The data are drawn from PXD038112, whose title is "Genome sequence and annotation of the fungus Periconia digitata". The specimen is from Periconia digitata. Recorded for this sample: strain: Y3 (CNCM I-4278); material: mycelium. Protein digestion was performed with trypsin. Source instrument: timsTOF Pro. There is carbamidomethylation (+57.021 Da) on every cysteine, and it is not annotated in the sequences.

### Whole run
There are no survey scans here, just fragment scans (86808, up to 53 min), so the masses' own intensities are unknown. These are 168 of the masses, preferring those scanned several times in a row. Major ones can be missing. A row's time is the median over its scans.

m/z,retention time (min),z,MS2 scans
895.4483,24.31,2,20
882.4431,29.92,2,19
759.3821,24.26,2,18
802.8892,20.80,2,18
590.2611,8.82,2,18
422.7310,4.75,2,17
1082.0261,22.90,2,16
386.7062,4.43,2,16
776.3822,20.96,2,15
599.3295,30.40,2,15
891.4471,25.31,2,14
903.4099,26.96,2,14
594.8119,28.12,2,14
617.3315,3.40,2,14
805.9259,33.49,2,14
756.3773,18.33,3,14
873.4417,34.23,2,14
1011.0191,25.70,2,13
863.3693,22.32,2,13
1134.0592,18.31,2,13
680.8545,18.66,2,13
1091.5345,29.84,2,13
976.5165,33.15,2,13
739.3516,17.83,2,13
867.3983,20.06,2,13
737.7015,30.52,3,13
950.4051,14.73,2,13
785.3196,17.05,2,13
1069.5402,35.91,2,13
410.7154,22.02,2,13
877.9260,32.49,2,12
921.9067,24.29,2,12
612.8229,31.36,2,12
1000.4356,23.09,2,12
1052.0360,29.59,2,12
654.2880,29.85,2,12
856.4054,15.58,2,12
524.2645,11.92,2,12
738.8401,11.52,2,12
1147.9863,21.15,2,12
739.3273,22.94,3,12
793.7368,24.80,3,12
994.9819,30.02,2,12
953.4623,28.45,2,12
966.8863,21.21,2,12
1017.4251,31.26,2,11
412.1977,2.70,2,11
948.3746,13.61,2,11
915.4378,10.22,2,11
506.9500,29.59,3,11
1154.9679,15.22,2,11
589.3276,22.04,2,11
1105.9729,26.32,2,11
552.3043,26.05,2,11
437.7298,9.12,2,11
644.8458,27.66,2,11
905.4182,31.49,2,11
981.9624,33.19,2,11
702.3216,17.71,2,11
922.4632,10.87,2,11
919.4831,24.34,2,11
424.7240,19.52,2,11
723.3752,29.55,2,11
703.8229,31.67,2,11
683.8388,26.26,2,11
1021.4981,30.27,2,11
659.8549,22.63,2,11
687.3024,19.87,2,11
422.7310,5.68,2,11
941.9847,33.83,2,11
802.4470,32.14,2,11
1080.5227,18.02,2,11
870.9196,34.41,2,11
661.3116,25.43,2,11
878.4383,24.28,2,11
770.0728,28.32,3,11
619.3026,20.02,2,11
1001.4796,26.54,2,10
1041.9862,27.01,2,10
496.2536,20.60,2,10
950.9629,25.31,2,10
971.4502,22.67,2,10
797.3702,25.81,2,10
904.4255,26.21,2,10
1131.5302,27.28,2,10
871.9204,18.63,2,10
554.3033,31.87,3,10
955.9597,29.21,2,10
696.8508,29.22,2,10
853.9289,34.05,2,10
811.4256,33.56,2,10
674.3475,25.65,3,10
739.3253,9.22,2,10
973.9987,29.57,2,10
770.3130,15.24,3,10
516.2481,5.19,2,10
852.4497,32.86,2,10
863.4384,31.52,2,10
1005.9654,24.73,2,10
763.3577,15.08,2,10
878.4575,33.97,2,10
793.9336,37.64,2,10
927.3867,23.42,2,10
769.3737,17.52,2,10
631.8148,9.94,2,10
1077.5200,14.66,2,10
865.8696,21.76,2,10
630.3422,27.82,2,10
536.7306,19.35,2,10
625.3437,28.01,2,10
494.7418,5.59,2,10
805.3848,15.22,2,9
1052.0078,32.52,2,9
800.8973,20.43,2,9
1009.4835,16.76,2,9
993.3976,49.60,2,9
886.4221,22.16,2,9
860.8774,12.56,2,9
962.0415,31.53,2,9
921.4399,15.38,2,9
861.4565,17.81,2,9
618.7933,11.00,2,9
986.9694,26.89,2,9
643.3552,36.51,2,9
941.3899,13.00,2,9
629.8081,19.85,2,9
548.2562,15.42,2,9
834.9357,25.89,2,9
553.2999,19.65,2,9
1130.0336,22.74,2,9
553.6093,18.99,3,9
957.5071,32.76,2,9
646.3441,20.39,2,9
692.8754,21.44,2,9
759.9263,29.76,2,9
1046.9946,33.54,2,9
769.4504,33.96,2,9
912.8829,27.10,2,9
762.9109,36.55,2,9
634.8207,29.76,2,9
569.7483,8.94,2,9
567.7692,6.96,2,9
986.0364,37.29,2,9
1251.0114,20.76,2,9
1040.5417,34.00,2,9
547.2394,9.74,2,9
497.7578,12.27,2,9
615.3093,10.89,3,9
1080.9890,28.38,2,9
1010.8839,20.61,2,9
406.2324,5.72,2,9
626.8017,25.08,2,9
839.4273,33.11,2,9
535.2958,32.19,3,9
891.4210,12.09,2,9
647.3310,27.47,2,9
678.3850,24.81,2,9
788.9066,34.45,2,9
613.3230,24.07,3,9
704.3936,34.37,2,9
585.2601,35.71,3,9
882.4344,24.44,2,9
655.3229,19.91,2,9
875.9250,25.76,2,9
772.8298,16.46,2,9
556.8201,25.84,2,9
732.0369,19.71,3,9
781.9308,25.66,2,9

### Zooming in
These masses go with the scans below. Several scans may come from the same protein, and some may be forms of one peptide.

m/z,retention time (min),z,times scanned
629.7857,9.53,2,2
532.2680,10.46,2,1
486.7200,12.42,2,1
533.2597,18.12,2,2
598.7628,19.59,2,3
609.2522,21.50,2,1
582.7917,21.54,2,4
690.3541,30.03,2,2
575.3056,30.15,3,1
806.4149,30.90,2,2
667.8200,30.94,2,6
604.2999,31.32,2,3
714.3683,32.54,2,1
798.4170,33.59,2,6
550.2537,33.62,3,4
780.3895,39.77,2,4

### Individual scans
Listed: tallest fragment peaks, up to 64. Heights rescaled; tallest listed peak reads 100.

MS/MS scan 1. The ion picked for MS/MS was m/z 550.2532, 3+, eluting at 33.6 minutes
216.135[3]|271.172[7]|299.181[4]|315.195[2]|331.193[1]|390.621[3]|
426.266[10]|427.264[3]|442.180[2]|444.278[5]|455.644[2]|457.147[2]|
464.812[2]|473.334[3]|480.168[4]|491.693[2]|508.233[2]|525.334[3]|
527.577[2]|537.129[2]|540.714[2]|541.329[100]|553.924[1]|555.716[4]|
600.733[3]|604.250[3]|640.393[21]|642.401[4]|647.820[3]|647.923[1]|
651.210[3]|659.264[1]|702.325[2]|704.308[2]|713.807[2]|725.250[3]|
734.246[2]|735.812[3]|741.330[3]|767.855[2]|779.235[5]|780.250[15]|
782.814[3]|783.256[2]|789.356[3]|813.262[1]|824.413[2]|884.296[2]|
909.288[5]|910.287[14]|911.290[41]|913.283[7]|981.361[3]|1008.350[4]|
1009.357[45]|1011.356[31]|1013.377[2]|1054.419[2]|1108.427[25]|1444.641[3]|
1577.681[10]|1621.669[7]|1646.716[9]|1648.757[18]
Ion assignments: 271.172: y5++, 331.193: y3, 426.266: y4-H2O, 444.278: y4, 541.329: y5, 640.393: y6, 779.235: b7, 789.356: y14++, 910.287: b8, 1009.357: b9, 1108.427: b10, 1577.681: y14
Match: APGEELEMVVPISKP and an iron(III) ion in place of three protons (+52.911 Da), position not fixed by the fragments
Reliability: highly likely

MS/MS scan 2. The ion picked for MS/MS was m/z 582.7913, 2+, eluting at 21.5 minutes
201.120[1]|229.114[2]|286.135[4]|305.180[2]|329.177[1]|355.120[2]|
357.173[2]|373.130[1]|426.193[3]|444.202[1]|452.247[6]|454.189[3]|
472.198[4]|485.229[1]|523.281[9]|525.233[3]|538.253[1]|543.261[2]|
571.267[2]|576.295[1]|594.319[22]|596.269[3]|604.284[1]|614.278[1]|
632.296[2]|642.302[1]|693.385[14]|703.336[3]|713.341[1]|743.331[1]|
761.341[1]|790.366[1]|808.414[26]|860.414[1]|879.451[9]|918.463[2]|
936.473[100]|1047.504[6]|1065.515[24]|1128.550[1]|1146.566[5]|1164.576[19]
Ion assignments: 201.120: a2, 229.114: b2, 286.135: b3, 305.180: y3, 329.177: a4, 357.173: b4, 373.130: int EGAD, 444.202: a5, 452.247: y4, 454.189: b5-H2O, 472.198: b5, 523.281: y5, 571.267: b6, 594.319: y6, 642.302: b7, 693.385: y7, 713.341: b8, 808.414: y8, 860.414: b9, 879.451: y9, 918.463: y10-H2O, 936.473: y10, 1047.504: y11-H2O, 1065.515: y11, 1164.576: prec
Match: VEGADVAAFASK
Reliability: almost certain

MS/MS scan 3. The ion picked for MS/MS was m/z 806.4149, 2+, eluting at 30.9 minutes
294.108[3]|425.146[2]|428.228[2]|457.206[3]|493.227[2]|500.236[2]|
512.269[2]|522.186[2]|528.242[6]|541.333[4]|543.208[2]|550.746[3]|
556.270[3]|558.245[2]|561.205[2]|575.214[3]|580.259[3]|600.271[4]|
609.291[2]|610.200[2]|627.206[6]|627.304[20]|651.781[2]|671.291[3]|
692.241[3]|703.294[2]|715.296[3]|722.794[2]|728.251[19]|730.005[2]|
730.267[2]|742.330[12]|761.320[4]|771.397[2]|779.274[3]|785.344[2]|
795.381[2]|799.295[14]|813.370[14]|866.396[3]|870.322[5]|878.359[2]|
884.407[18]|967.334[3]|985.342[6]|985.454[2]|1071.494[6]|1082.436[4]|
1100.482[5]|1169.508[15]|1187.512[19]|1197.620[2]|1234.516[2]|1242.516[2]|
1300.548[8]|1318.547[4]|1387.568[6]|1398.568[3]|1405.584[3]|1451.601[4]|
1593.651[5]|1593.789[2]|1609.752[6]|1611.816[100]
Ion assignments: 541.333: y5, 1071.494: b10
Match: APGEELEM[Oxidation]VVPISKP
Reliability: about even

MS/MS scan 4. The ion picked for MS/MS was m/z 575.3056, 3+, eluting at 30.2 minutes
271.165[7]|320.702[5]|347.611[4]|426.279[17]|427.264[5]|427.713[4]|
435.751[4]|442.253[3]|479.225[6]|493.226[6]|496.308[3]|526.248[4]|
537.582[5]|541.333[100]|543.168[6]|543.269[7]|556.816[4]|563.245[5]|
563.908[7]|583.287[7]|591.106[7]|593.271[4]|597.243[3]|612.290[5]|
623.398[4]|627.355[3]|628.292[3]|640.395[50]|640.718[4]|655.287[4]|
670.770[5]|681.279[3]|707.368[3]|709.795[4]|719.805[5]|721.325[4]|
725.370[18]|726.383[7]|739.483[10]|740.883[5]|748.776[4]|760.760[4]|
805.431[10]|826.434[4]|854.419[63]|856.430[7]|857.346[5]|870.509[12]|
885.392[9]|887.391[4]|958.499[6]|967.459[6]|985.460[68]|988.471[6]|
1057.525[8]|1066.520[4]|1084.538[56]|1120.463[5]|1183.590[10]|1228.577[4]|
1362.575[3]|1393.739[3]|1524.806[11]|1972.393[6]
Relative to scan 1, the neutral mass is about 75.16 Da heavier. The peaks in common include that scan's y5, y5++ and y6. Moved by the same mass: that scan's b8 to 985.460 (b9 here), b9 to 1084.538 (b10 here), b10 to 1183.590 (b11 here).
Ion assignments: 271.165: y5++, 320.702: y6++, 426.279: y4-H2O, 427.713: b8++, 435.751: y8++, 493.226: b9++, 526.248: int PGEEL, 541.333: y5, 556.816: y10++, 583.287: b11-H2O++, 612.290: b6, 640.395: y6, 655.287: int PGEELE, 707.368: b7-H2O, 725.370: b7, 739.483: y7, 740.883: b14++, 854.419: b8, 870.509: y8, 967.459: b9-H2O, 985.460: b9, 1066.520: b10-H2O, 1084.538: b10, 1183.590: b11, 1393.739: b13, 1524.806: y14
Match: KAPGEELEMVVPISKP
Reliability: almost certain

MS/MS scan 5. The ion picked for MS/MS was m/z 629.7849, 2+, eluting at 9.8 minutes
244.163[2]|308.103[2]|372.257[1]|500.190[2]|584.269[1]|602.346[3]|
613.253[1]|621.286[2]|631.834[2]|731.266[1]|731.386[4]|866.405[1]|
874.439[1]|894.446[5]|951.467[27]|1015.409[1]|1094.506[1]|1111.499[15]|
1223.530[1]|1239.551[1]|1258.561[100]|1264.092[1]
Ion assignments: 244.163: y2, 308.103: b2, 372.257: y3, 602.346: y5, 731.386: y6, 894.446: y7, 951.467: y8, 1015.409: b8, 1111.499: y9, 1258.561: prec
Match: FCGYETEKPK
Reliability: almost certain

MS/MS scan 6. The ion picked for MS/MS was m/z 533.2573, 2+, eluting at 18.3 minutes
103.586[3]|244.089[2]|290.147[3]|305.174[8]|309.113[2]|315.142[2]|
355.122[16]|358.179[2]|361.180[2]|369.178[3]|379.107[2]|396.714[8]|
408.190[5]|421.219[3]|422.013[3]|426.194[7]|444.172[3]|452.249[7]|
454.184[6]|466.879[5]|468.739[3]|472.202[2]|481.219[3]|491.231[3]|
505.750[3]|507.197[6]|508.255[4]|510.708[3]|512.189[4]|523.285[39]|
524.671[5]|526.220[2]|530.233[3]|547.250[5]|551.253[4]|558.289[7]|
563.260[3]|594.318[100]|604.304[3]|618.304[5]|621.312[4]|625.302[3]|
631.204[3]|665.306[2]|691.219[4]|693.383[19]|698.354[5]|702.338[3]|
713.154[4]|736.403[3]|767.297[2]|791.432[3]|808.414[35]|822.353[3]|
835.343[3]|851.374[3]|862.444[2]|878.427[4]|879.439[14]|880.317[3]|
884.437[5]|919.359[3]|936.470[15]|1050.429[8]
Relative to scan 2, this peptide measures about 99.07 Da lighter. Recurring here: that scan's y3, y4, y5, y6, y7, y8, y9 and y10. Moved by the same mass: that scan's b6 to 472.202 (b5 here).
Ion assignments: 244.089: int GAD, 290.147: int AAF, 305.174: y3, 355.122: b4-H2O, 452.249: y4, 454.184: b5-H2O, 468.739: y10++, 472.202: b5, 523.285: y5, 594.318: y6, 693.383: y7, 808.414: y8, 879.439: y9, 936.470: y10
Match: EGADVAAFASK
Reliability: almost certain

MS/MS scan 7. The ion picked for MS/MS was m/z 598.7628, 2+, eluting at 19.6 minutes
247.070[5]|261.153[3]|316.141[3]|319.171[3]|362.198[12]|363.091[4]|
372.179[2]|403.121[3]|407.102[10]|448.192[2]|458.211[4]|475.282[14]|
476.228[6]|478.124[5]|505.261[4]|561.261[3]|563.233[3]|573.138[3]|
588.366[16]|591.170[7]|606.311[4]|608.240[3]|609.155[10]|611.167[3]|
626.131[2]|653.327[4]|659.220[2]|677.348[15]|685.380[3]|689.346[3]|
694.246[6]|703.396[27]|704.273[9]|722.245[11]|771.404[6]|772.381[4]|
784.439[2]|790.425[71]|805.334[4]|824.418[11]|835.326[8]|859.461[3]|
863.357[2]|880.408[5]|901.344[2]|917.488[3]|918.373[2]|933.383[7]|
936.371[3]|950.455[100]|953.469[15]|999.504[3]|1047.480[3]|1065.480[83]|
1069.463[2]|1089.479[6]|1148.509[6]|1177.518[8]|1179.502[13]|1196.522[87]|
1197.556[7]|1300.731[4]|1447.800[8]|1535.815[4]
Ion assignments: 247.070: b2, 261.153: y2, 362.198: y3, 363.091: int DCS, 407.102: b3, 475.282: y4, 588.366: y5, 609.155: b5, 685.380: y6-H2O, 694.246: a6, 703.396: y6, 722.245: b6, 790.425: y7, 835.326: b7, 918.373: b8-H2O, 936.371: b8, 950.455: y8, 1047.480: y9-H2O, 1065.480: y9, 1196.522: prec
Match: MDCSDILTNK
Reliability: almost certain

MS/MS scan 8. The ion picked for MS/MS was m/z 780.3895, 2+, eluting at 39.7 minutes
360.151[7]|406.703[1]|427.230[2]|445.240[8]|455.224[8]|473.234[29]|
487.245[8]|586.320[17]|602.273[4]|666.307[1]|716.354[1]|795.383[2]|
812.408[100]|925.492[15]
Ion assignments: 406.703: y7++, 795.383: y7-NH3, 812.408: y7, 925.492: y8
Match: YIQETLPNFYSGK
Reliability: less likely

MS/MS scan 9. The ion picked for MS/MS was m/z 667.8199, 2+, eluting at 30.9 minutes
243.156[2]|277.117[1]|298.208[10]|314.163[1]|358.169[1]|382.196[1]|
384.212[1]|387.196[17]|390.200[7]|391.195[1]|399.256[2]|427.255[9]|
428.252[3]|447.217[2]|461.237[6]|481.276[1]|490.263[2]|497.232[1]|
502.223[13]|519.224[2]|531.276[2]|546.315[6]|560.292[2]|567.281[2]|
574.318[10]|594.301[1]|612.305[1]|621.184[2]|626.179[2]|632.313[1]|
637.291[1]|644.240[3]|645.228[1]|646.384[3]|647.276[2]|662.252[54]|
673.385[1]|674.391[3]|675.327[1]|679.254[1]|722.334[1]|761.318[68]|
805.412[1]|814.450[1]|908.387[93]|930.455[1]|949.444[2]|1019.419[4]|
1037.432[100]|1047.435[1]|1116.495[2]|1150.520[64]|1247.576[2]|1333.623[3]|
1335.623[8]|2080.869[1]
Ion assignments: 277.117: int EF, 298.208: b3, 387.196: y3, 390.200: int IEF, 399.256: a4, 427.255: b4, 502.223: y4, 519.224: y8++, 574.318: b5, 632.313: y10++, 644.240: y5-H2O, 645.228: y5-NH3, 662.252: y5, 673.385: b6, 761.318: y6, 908.387: y7, 1019.419: y8-H2O, 1037.432: y8, 1150.520: y9
Match: AIIEFVCDPDR
Reliability: almost certain

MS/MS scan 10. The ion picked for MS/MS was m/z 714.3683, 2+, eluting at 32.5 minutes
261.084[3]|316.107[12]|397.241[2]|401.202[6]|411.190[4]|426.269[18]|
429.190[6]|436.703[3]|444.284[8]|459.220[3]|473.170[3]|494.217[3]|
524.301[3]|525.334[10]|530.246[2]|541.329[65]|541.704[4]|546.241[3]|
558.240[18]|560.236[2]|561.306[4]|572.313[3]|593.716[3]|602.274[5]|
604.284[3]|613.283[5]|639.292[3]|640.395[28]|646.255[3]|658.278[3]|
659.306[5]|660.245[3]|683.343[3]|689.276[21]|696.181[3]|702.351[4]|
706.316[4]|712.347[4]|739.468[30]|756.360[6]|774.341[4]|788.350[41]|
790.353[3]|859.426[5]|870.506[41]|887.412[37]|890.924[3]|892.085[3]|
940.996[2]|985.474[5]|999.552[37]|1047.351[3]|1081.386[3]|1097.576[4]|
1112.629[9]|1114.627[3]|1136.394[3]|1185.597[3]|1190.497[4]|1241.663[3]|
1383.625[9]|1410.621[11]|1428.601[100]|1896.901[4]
Against scan 4, the neutral mass is about 296.17 Da lighter. Recurring here: scan 4's y5, y6, y7 and y8. Moved by the same mass: that scan's b7 to 429.190 (b4 here), b8 to 558.240 (b5 here), b9 to 689.276 (b6 here), b10 to 788.350 (b7 here), b11 to 887.412 (b8 here).
Ion assignments: 316.107: b3, 397.241: int VPIS, 401.202: a4, 411.190: b4-H2O, 426.269: y4-H2O, 429.190: b4, 444.284: y4, 524.301: y5-NH3, 530.246: a5, 541.329: y5, 558.240: b5, 640.395: y6, 689.276: b6, 739.468: y7, 788.350: b7, 870.506: y8, 887.412: b8, 999.552: y9, 1097.576: b10, 1112.629: y10, 1241.663: y11
Match: GEELEMVVPISKP
Reliability: almost certain

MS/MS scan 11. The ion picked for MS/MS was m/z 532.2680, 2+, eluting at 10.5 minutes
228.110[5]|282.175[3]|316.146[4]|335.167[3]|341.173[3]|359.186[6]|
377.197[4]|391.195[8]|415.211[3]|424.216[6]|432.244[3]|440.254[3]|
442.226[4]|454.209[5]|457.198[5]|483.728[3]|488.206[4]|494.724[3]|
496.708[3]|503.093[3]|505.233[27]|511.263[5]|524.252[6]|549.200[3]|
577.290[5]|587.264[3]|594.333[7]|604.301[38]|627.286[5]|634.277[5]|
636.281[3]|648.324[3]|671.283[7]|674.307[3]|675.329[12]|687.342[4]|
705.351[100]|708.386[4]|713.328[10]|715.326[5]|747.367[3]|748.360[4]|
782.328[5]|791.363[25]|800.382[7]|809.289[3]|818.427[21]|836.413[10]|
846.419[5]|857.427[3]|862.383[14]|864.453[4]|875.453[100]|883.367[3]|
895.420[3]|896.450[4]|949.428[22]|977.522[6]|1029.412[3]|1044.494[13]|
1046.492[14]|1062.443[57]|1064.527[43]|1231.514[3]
Ion assignments: 341.173: b4-H2O, 359.186: b4, 391.195: y3, 442.226: b5-H2O, 488.206: y4-NH3, 505.233: y4, 587.264: y5-NH3, 604.301: y5, 687.342: y6-H2O, 705.351: y6, 818.427: y7, 857.427: y8-H2O, 875.453: y8
Match: STGLTVNSER
Reliability: almost certain

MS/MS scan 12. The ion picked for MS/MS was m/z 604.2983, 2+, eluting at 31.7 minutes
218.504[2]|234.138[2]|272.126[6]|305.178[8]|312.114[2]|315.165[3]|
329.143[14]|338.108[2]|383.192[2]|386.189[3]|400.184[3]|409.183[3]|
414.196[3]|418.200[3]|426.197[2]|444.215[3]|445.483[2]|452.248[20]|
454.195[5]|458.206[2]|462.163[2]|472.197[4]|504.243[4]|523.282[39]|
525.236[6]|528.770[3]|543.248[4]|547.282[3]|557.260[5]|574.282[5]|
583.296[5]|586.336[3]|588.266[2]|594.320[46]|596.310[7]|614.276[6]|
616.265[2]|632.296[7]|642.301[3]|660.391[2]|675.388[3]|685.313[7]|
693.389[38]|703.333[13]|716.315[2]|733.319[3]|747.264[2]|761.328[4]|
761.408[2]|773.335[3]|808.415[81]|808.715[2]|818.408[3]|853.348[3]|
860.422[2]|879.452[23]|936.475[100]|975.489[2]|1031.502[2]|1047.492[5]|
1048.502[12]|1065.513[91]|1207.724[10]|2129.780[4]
Relative to scan 2, the neutral mass is about 43.01 Da heavier. Shared peaks include that scan's y4, y5, y6, y7, y8, y9, y10 and y11. Moved by the same mass: that scan's b2 to 272.126, b3 to 329.143, b4 to 400.184, b6 to 614.276, b7 to 685.313.
Ion assignments: 272.126: b2, 305.178: y3, 329.143: b3, 400.184: b4, 452.248: y4, 523.282: y5, 594.320: y6, 614.276: b6, 675.388: y7-H2O, 685.313: b7, 693.389: y7, 808.415: y8, 879.452: y9, 936.475: y10, 1047.492: y11-H2O, 1048.502: y11-NH3, 1065.513: y11
Match: [Carbamyl]-VEGADVAAFASK
Reliability: highly likely

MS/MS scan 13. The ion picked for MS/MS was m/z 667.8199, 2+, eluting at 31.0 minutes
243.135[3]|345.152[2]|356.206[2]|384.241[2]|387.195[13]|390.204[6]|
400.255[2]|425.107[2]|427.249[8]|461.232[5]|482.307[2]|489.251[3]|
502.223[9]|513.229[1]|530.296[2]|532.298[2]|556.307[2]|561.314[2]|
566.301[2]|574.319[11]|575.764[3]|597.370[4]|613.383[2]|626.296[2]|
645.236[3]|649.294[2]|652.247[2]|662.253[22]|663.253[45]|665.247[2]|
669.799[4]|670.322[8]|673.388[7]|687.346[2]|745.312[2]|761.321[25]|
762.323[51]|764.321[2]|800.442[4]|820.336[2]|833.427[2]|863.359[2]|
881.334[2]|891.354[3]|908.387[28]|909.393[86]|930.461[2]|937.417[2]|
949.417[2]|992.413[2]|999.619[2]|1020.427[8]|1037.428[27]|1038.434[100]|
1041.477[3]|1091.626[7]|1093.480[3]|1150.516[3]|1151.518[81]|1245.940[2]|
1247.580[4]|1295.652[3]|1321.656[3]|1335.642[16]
Same precursor as scan 9 and at about the same time. Shared peaks include scan 9's b6, y3, y4, y5, y6, y7, y8 and y9.
Ion assignments: 387.195: y3, 427.249: b4, 502.223: y4, 556.307: b5-H2O, 574.319: b5, 575.764: y9++, 662.253: y5, 673.388: b6, 761.321: y6, 833.427: b7, 891.354: y7-NH3, 908.387: y7, 1037.428: y8, 1150.516: y9
Match: AIIEFVCDPDR
Reliability: almost certain

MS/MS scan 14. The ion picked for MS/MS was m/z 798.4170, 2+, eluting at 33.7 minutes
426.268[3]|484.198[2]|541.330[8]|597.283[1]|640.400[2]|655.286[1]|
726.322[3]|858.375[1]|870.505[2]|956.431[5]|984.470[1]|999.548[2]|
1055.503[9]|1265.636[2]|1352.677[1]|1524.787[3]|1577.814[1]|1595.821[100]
Against scan 1, the neutral mass is about 52.92 Da lighter. Shared peaks include scan 1's y5 and y6. Shifted by that mass: that scan's b7 to 726.322, b9 to 956.431, b10 to 1055.503, y14 to 1524.787.
Ion assignments: 426.268: y4-H2O, 484.198: b5, 541.330: y5, 597.283: b6, 640.400: y6, 655.286: int PGEELE, 726.322: b7, 870.505: y8, 956.431: b9, 999.548: y9, 1055.503: b10, 1265.636: b12, 1352.677: b13, 1524.787: y14, 1595.821: prec
Match: APGEELEMVVPISKP
Reliability: almost certain

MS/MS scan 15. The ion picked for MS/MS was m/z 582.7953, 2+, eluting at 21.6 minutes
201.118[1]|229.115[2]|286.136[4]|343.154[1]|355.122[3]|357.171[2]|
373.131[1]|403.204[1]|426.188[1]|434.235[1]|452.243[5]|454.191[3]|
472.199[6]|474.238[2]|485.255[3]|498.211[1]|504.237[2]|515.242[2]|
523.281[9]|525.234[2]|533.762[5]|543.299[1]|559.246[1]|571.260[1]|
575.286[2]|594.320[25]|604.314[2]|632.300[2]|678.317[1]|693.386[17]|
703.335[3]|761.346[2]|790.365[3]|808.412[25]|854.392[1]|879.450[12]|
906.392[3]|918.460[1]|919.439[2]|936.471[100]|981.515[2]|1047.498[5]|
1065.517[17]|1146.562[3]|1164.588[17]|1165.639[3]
The same precursor as scan 2 and at about the same time. Shared peaks include scan 2's y4, y5, y6, y7, y8, y9, y10 and y11.
Ion assignments: 201.118: a2, 229.115: b2, 286.136: b3, 357.171: b4, 373.131: int EGAD, 434.235: y4-H2O, 452.243: y4, 454.191: b5-H2O, 472.199: b5, 523.281: y5, 571.260: b6, 594.320: y6, 693.386: y7, 808.412: y8, 879.450: y9, 918.460: y10-H2O, 919.439: y10-NH3, 936.471: y10, 1047.498: y11-H2O, 1065.517: y11
Match: VEGADVAAFASK
Reliability: almost certain

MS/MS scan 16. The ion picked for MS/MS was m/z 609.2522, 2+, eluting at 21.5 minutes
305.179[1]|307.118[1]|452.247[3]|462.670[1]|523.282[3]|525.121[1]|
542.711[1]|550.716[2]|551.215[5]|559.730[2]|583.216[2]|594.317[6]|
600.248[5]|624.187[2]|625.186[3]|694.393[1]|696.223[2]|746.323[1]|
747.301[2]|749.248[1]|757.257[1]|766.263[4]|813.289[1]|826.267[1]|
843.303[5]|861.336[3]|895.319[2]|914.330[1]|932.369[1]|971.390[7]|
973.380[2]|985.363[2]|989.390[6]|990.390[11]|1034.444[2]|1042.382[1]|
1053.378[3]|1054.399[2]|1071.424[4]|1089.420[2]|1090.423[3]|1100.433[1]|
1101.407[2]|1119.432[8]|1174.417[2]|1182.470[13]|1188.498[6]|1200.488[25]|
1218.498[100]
Relative to scan 15, this peptide measures about 52.91 Da heavier. Recurring here: that scan's y4, y5 and y6. Shifted by that mass: scan 15's b5 to 525.121, b6 to 624.187, y8 to 861.336, y9 to 932.369, y10 to 989.390.
Ion assignments: 305.179: y3, 452.247: y4, 523.282: y5, 525.121: b5, 550.716: y11-H2O++, 551.215: y11-NH3++, 559.730: y11++, 594.317: y6, 600.248: prec-H2O++, 624.187: b6, 766.263: b8, 861.336: y8, 895.319: b9-H2O, 932.369: y9, 971.390: y10-H2O, 989.390: y10, 1053.378: b11-H2O, 1100.433: y11-H2O, 1101.407: y11-NH3
Match: VEGADVAAFASK with an iron(III) ion in place of three protons (+52.911 Da); the site is not settled
Reliability: highly likely

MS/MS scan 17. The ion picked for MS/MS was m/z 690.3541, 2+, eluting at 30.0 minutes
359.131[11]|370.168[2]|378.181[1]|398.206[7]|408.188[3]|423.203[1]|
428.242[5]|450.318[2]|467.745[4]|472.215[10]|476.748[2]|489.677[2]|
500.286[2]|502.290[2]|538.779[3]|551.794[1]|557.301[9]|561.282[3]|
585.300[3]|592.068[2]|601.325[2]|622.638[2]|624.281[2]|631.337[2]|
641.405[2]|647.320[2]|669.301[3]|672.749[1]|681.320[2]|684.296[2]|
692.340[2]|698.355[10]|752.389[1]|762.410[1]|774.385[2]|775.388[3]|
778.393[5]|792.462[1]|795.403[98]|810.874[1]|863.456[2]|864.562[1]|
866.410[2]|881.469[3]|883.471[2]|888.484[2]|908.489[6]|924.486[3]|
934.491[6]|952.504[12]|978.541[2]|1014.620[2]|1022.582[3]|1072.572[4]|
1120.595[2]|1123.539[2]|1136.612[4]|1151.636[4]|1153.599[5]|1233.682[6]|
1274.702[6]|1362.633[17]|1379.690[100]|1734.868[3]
Ion assignments: 359.131: b3, 398.206: y7++, 472.215: b4, 502.290: y9-H2O++, 557.301: a5, 585.300: b5, 681.320: y6-NH3, 698.355: y6, 795.403: y7, 908.489: y8, 1136.612: y10, 1379.690: prec
Match: GWDLLPHGDTIR
Reliability: highly likely

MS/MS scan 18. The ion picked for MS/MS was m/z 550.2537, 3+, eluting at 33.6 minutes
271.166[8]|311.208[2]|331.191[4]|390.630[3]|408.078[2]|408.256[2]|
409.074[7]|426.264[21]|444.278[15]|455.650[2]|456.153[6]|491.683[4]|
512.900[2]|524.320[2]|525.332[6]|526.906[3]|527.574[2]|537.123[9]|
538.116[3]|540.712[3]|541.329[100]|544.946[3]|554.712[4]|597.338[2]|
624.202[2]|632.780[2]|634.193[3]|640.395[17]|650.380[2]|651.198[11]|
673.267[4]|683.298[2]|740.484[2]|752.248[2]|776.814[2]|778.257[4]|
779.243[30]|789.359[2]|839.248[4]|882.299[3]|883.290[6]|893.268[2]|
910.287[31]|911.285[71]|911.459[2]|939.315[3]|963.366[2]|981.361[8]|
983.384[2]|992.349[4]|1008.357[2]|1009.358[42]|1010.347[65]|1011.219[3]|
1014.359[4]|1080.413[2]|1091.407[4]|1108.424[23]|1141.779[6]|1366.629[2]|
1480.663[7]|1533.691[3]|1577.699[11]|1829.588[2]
Same precursor as scan 1 and at about the same time. Recurring here: scan 1's b10, y3, y4, y5, y5++, y6, y14 and y14++.
Ion assignments: 271.166: y5++, 331.191: y3, 408.078: b4, 426.264: y4-H2O, 444.278: y4, 537.123: b5, 541.329: y5, 640.395: y6, 779.243: b7, 789.359: y14++, 910.287: b8, 981.361: a9, 1009.358: b9, 1108.424: b10, 1480.663: y13, 1533.691: b14, 1577.699: y14
Match: APGEELEMVVPISKP and an iron(III) ion in place of three protons (+52.911 Da), position not fixed by the fragments
Reliability: highly likely

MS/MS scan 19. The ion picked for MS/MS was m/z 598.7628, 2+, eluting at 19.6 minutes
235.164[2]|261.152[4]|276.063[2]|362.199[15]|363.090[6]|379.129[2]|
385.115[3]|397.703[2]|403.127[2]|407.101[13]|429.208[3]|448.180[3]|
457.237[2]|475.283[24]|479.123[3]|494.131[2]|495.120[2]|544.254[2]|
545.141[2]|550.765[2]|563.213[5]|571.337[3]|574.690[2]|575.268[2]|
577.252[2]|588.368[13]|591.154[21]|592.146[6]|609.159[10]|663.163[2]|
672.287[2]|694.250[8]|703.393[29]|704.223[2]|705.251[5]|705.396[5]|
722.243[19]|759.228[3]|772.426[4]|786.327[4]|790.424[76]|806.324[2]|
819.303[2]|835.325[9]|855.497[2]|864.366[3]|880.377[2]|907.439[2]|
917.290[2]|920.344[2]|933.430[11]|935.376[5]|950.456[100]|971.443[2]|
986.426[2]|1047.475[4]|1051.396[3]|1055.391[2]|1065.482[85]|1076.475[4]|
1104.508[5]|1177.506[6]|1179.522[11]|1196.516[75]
Same precursor as scan 7 and at about the same time. Recurring here: scan 7's y2, y3, y4, y5, y6, y7, y8 and y9.
Ion assignments: 261.152: y2, 276.063: int DC, 362.199: y3, 407.101: b3, 475.283: y4, 494.131: b4, 571.337: y5-NH3, 588.368: y5, 591.154: b5-H2O, 609.159: b5, 694.250: a6, 703.393: y6, 704.223: b6-H2O, 722.243: b6, 790.424: y7, 835.325: b7, 933.430: y8-NH3, 950.456: y8, 1047.475: y9-H2O, 1065.482: y9, 1196.516: prec
Match: MDCSDILTNK
Reliability: almost certain

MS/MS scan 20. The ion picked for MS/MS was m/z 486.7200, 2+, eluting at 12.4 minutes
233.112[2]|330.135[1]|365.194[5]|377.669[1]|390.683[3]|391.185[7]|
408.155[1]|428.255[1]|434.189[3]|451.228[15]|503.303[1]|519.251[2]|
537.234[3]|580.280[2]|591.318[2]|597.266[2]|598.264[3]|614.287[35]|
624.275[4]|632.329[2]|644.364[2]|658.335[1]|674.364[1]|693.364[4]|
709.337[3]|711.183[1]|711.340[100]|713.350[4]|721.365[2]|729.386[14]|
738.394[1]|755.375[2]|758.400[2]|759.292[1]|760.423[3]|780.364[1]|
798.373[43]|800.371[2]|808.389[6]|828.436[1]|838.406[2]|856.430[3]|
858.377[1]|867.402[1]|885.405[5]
Ion assignments: 390.683: y6-H2O++, 451.228: y3, 537.234: int PYFE, 597.266: y4-NH3, 614.287: y4, 711.340: y5, 780.364: y6-H2O, 798.373: y6, 867.402: y7-H2O, 885.405: y7
Match: SSSPYFER
Reliability: almost certain

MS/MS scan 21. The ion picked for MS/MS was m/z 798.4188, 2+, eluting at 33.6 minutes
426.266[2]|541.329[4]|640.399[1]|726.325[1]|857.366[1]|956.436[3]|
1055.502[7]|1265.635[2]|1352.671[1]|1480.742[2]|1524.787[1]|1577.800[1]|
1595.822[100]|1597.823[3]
The same precursor as scan 14 and at about the same time. Shared peaks include that scan's b7, b9, b10, b12, b13, y5, y6 and y14.
Ion assignments: 426.266: y4-H2O, 541.329: y5, 640.399: y6, 726.325: b7, 857.366: b8, 956.436: b9, 1055.502: b10, 1265.635: b12, 1352.671: b13, 1524.787: y14, 1595.822: prec
Match: APGEELEMVVPISKP
Reliability: almost certain

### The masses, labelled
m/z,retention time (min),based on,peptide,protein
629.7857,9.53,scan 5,FCGYETEKPK,Autophagy-related protein 27 (A0A9W4XSS7)
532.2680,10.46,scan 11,STGLTVNSER,Uncharacterized protein (A0A9W4UHA9)
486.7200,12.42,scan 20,SSSPYFER,Uncharacterized protein (A0A9W4UHA9)
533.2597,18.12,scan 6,EGADVAAFASK,Glutamine synthetase (A0A9W4XJ08)
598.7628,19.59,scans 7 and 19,MDCSDILTNK,Autophagy-related protein 27 (A0A9W4XSS7)
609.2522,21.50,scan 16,"VEGADVAAFASK and an iron(III) ion in place of three protons (+52.911 Da), position not fixed by the fragments",Glutamine synthetase (A0A9W4XJ08)
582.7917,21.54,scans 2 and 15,VEGADVAAFASK,Glutamine synthetase (A0A9W4XJ08)
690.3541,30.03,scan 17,GWDLLPHGDTIR,Autophagy-related protein 27 (A0A9W4XSS7)
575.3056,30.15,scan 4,KAPGEELEMVVPISKP,Glutamine synthetase (A0A9W4XJ08)
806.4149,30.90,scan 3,APGEELEM[Oxidation]VVPISKP (uncertain),"Glutamine synthetase (A0A9W4XJ08), if the peptide is right"
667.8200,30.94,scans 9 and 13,AIIEFVCDPDR,Autophagy-related protein 27 (A0A9W4XSS7)
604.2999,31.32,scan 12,[Carbamyl]-VEGADVAAFASK,Glutamine synthetase (A0A9W4XJ08)
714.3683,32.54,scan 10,GEELEMVVPISKP,Glutamine synthetase (A0A9W4XJ08)
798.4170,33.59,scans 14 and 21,APGEELEMVVPISKP,Glutamine synthetase (A0A9W4XJ08)
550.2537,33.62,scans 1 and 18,APGEELEMVVPISKP with an iron(III) ion in place of three protons (+52.911 Da); the site is not settled,Glutamine synthetase (A0A9W4XJ08)
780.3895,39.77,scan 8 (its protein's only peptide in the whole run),YIQETLPNFYSGK (only a guess),"L-gulonate 3-dehydrogenase (A0A9W4UH33), if the peptide is right (rests on one peptide)"

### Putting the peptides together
- Scans 1, 2, 4, 6, 10, 12, 14, 15, 16, 18 and 21: 5 peptides of Glutamine synthetase (PDIGIT_LOCUS3313, A0A9W4XJ08). These scans cover residues 357-383 of its 383 residues. Scan 3 may belong here too.
- Scans 5, 7, 9, 13, 17 and 19: 4 peptides of Autophagy-related protein 27 (PDIGIT_LOCUS9340, A0A9W4XSS7). These scans cover residues 29-38, 173-183, 226-235 and 298-309 of its 338 residues.
- Scans 11 and 20: 2 peptides of Uncharacterized protein (PDIGIT_LOCUS9028, A0A9W4UHA9). These scans cover residues 25-34 and 64-71 of its 73 residues.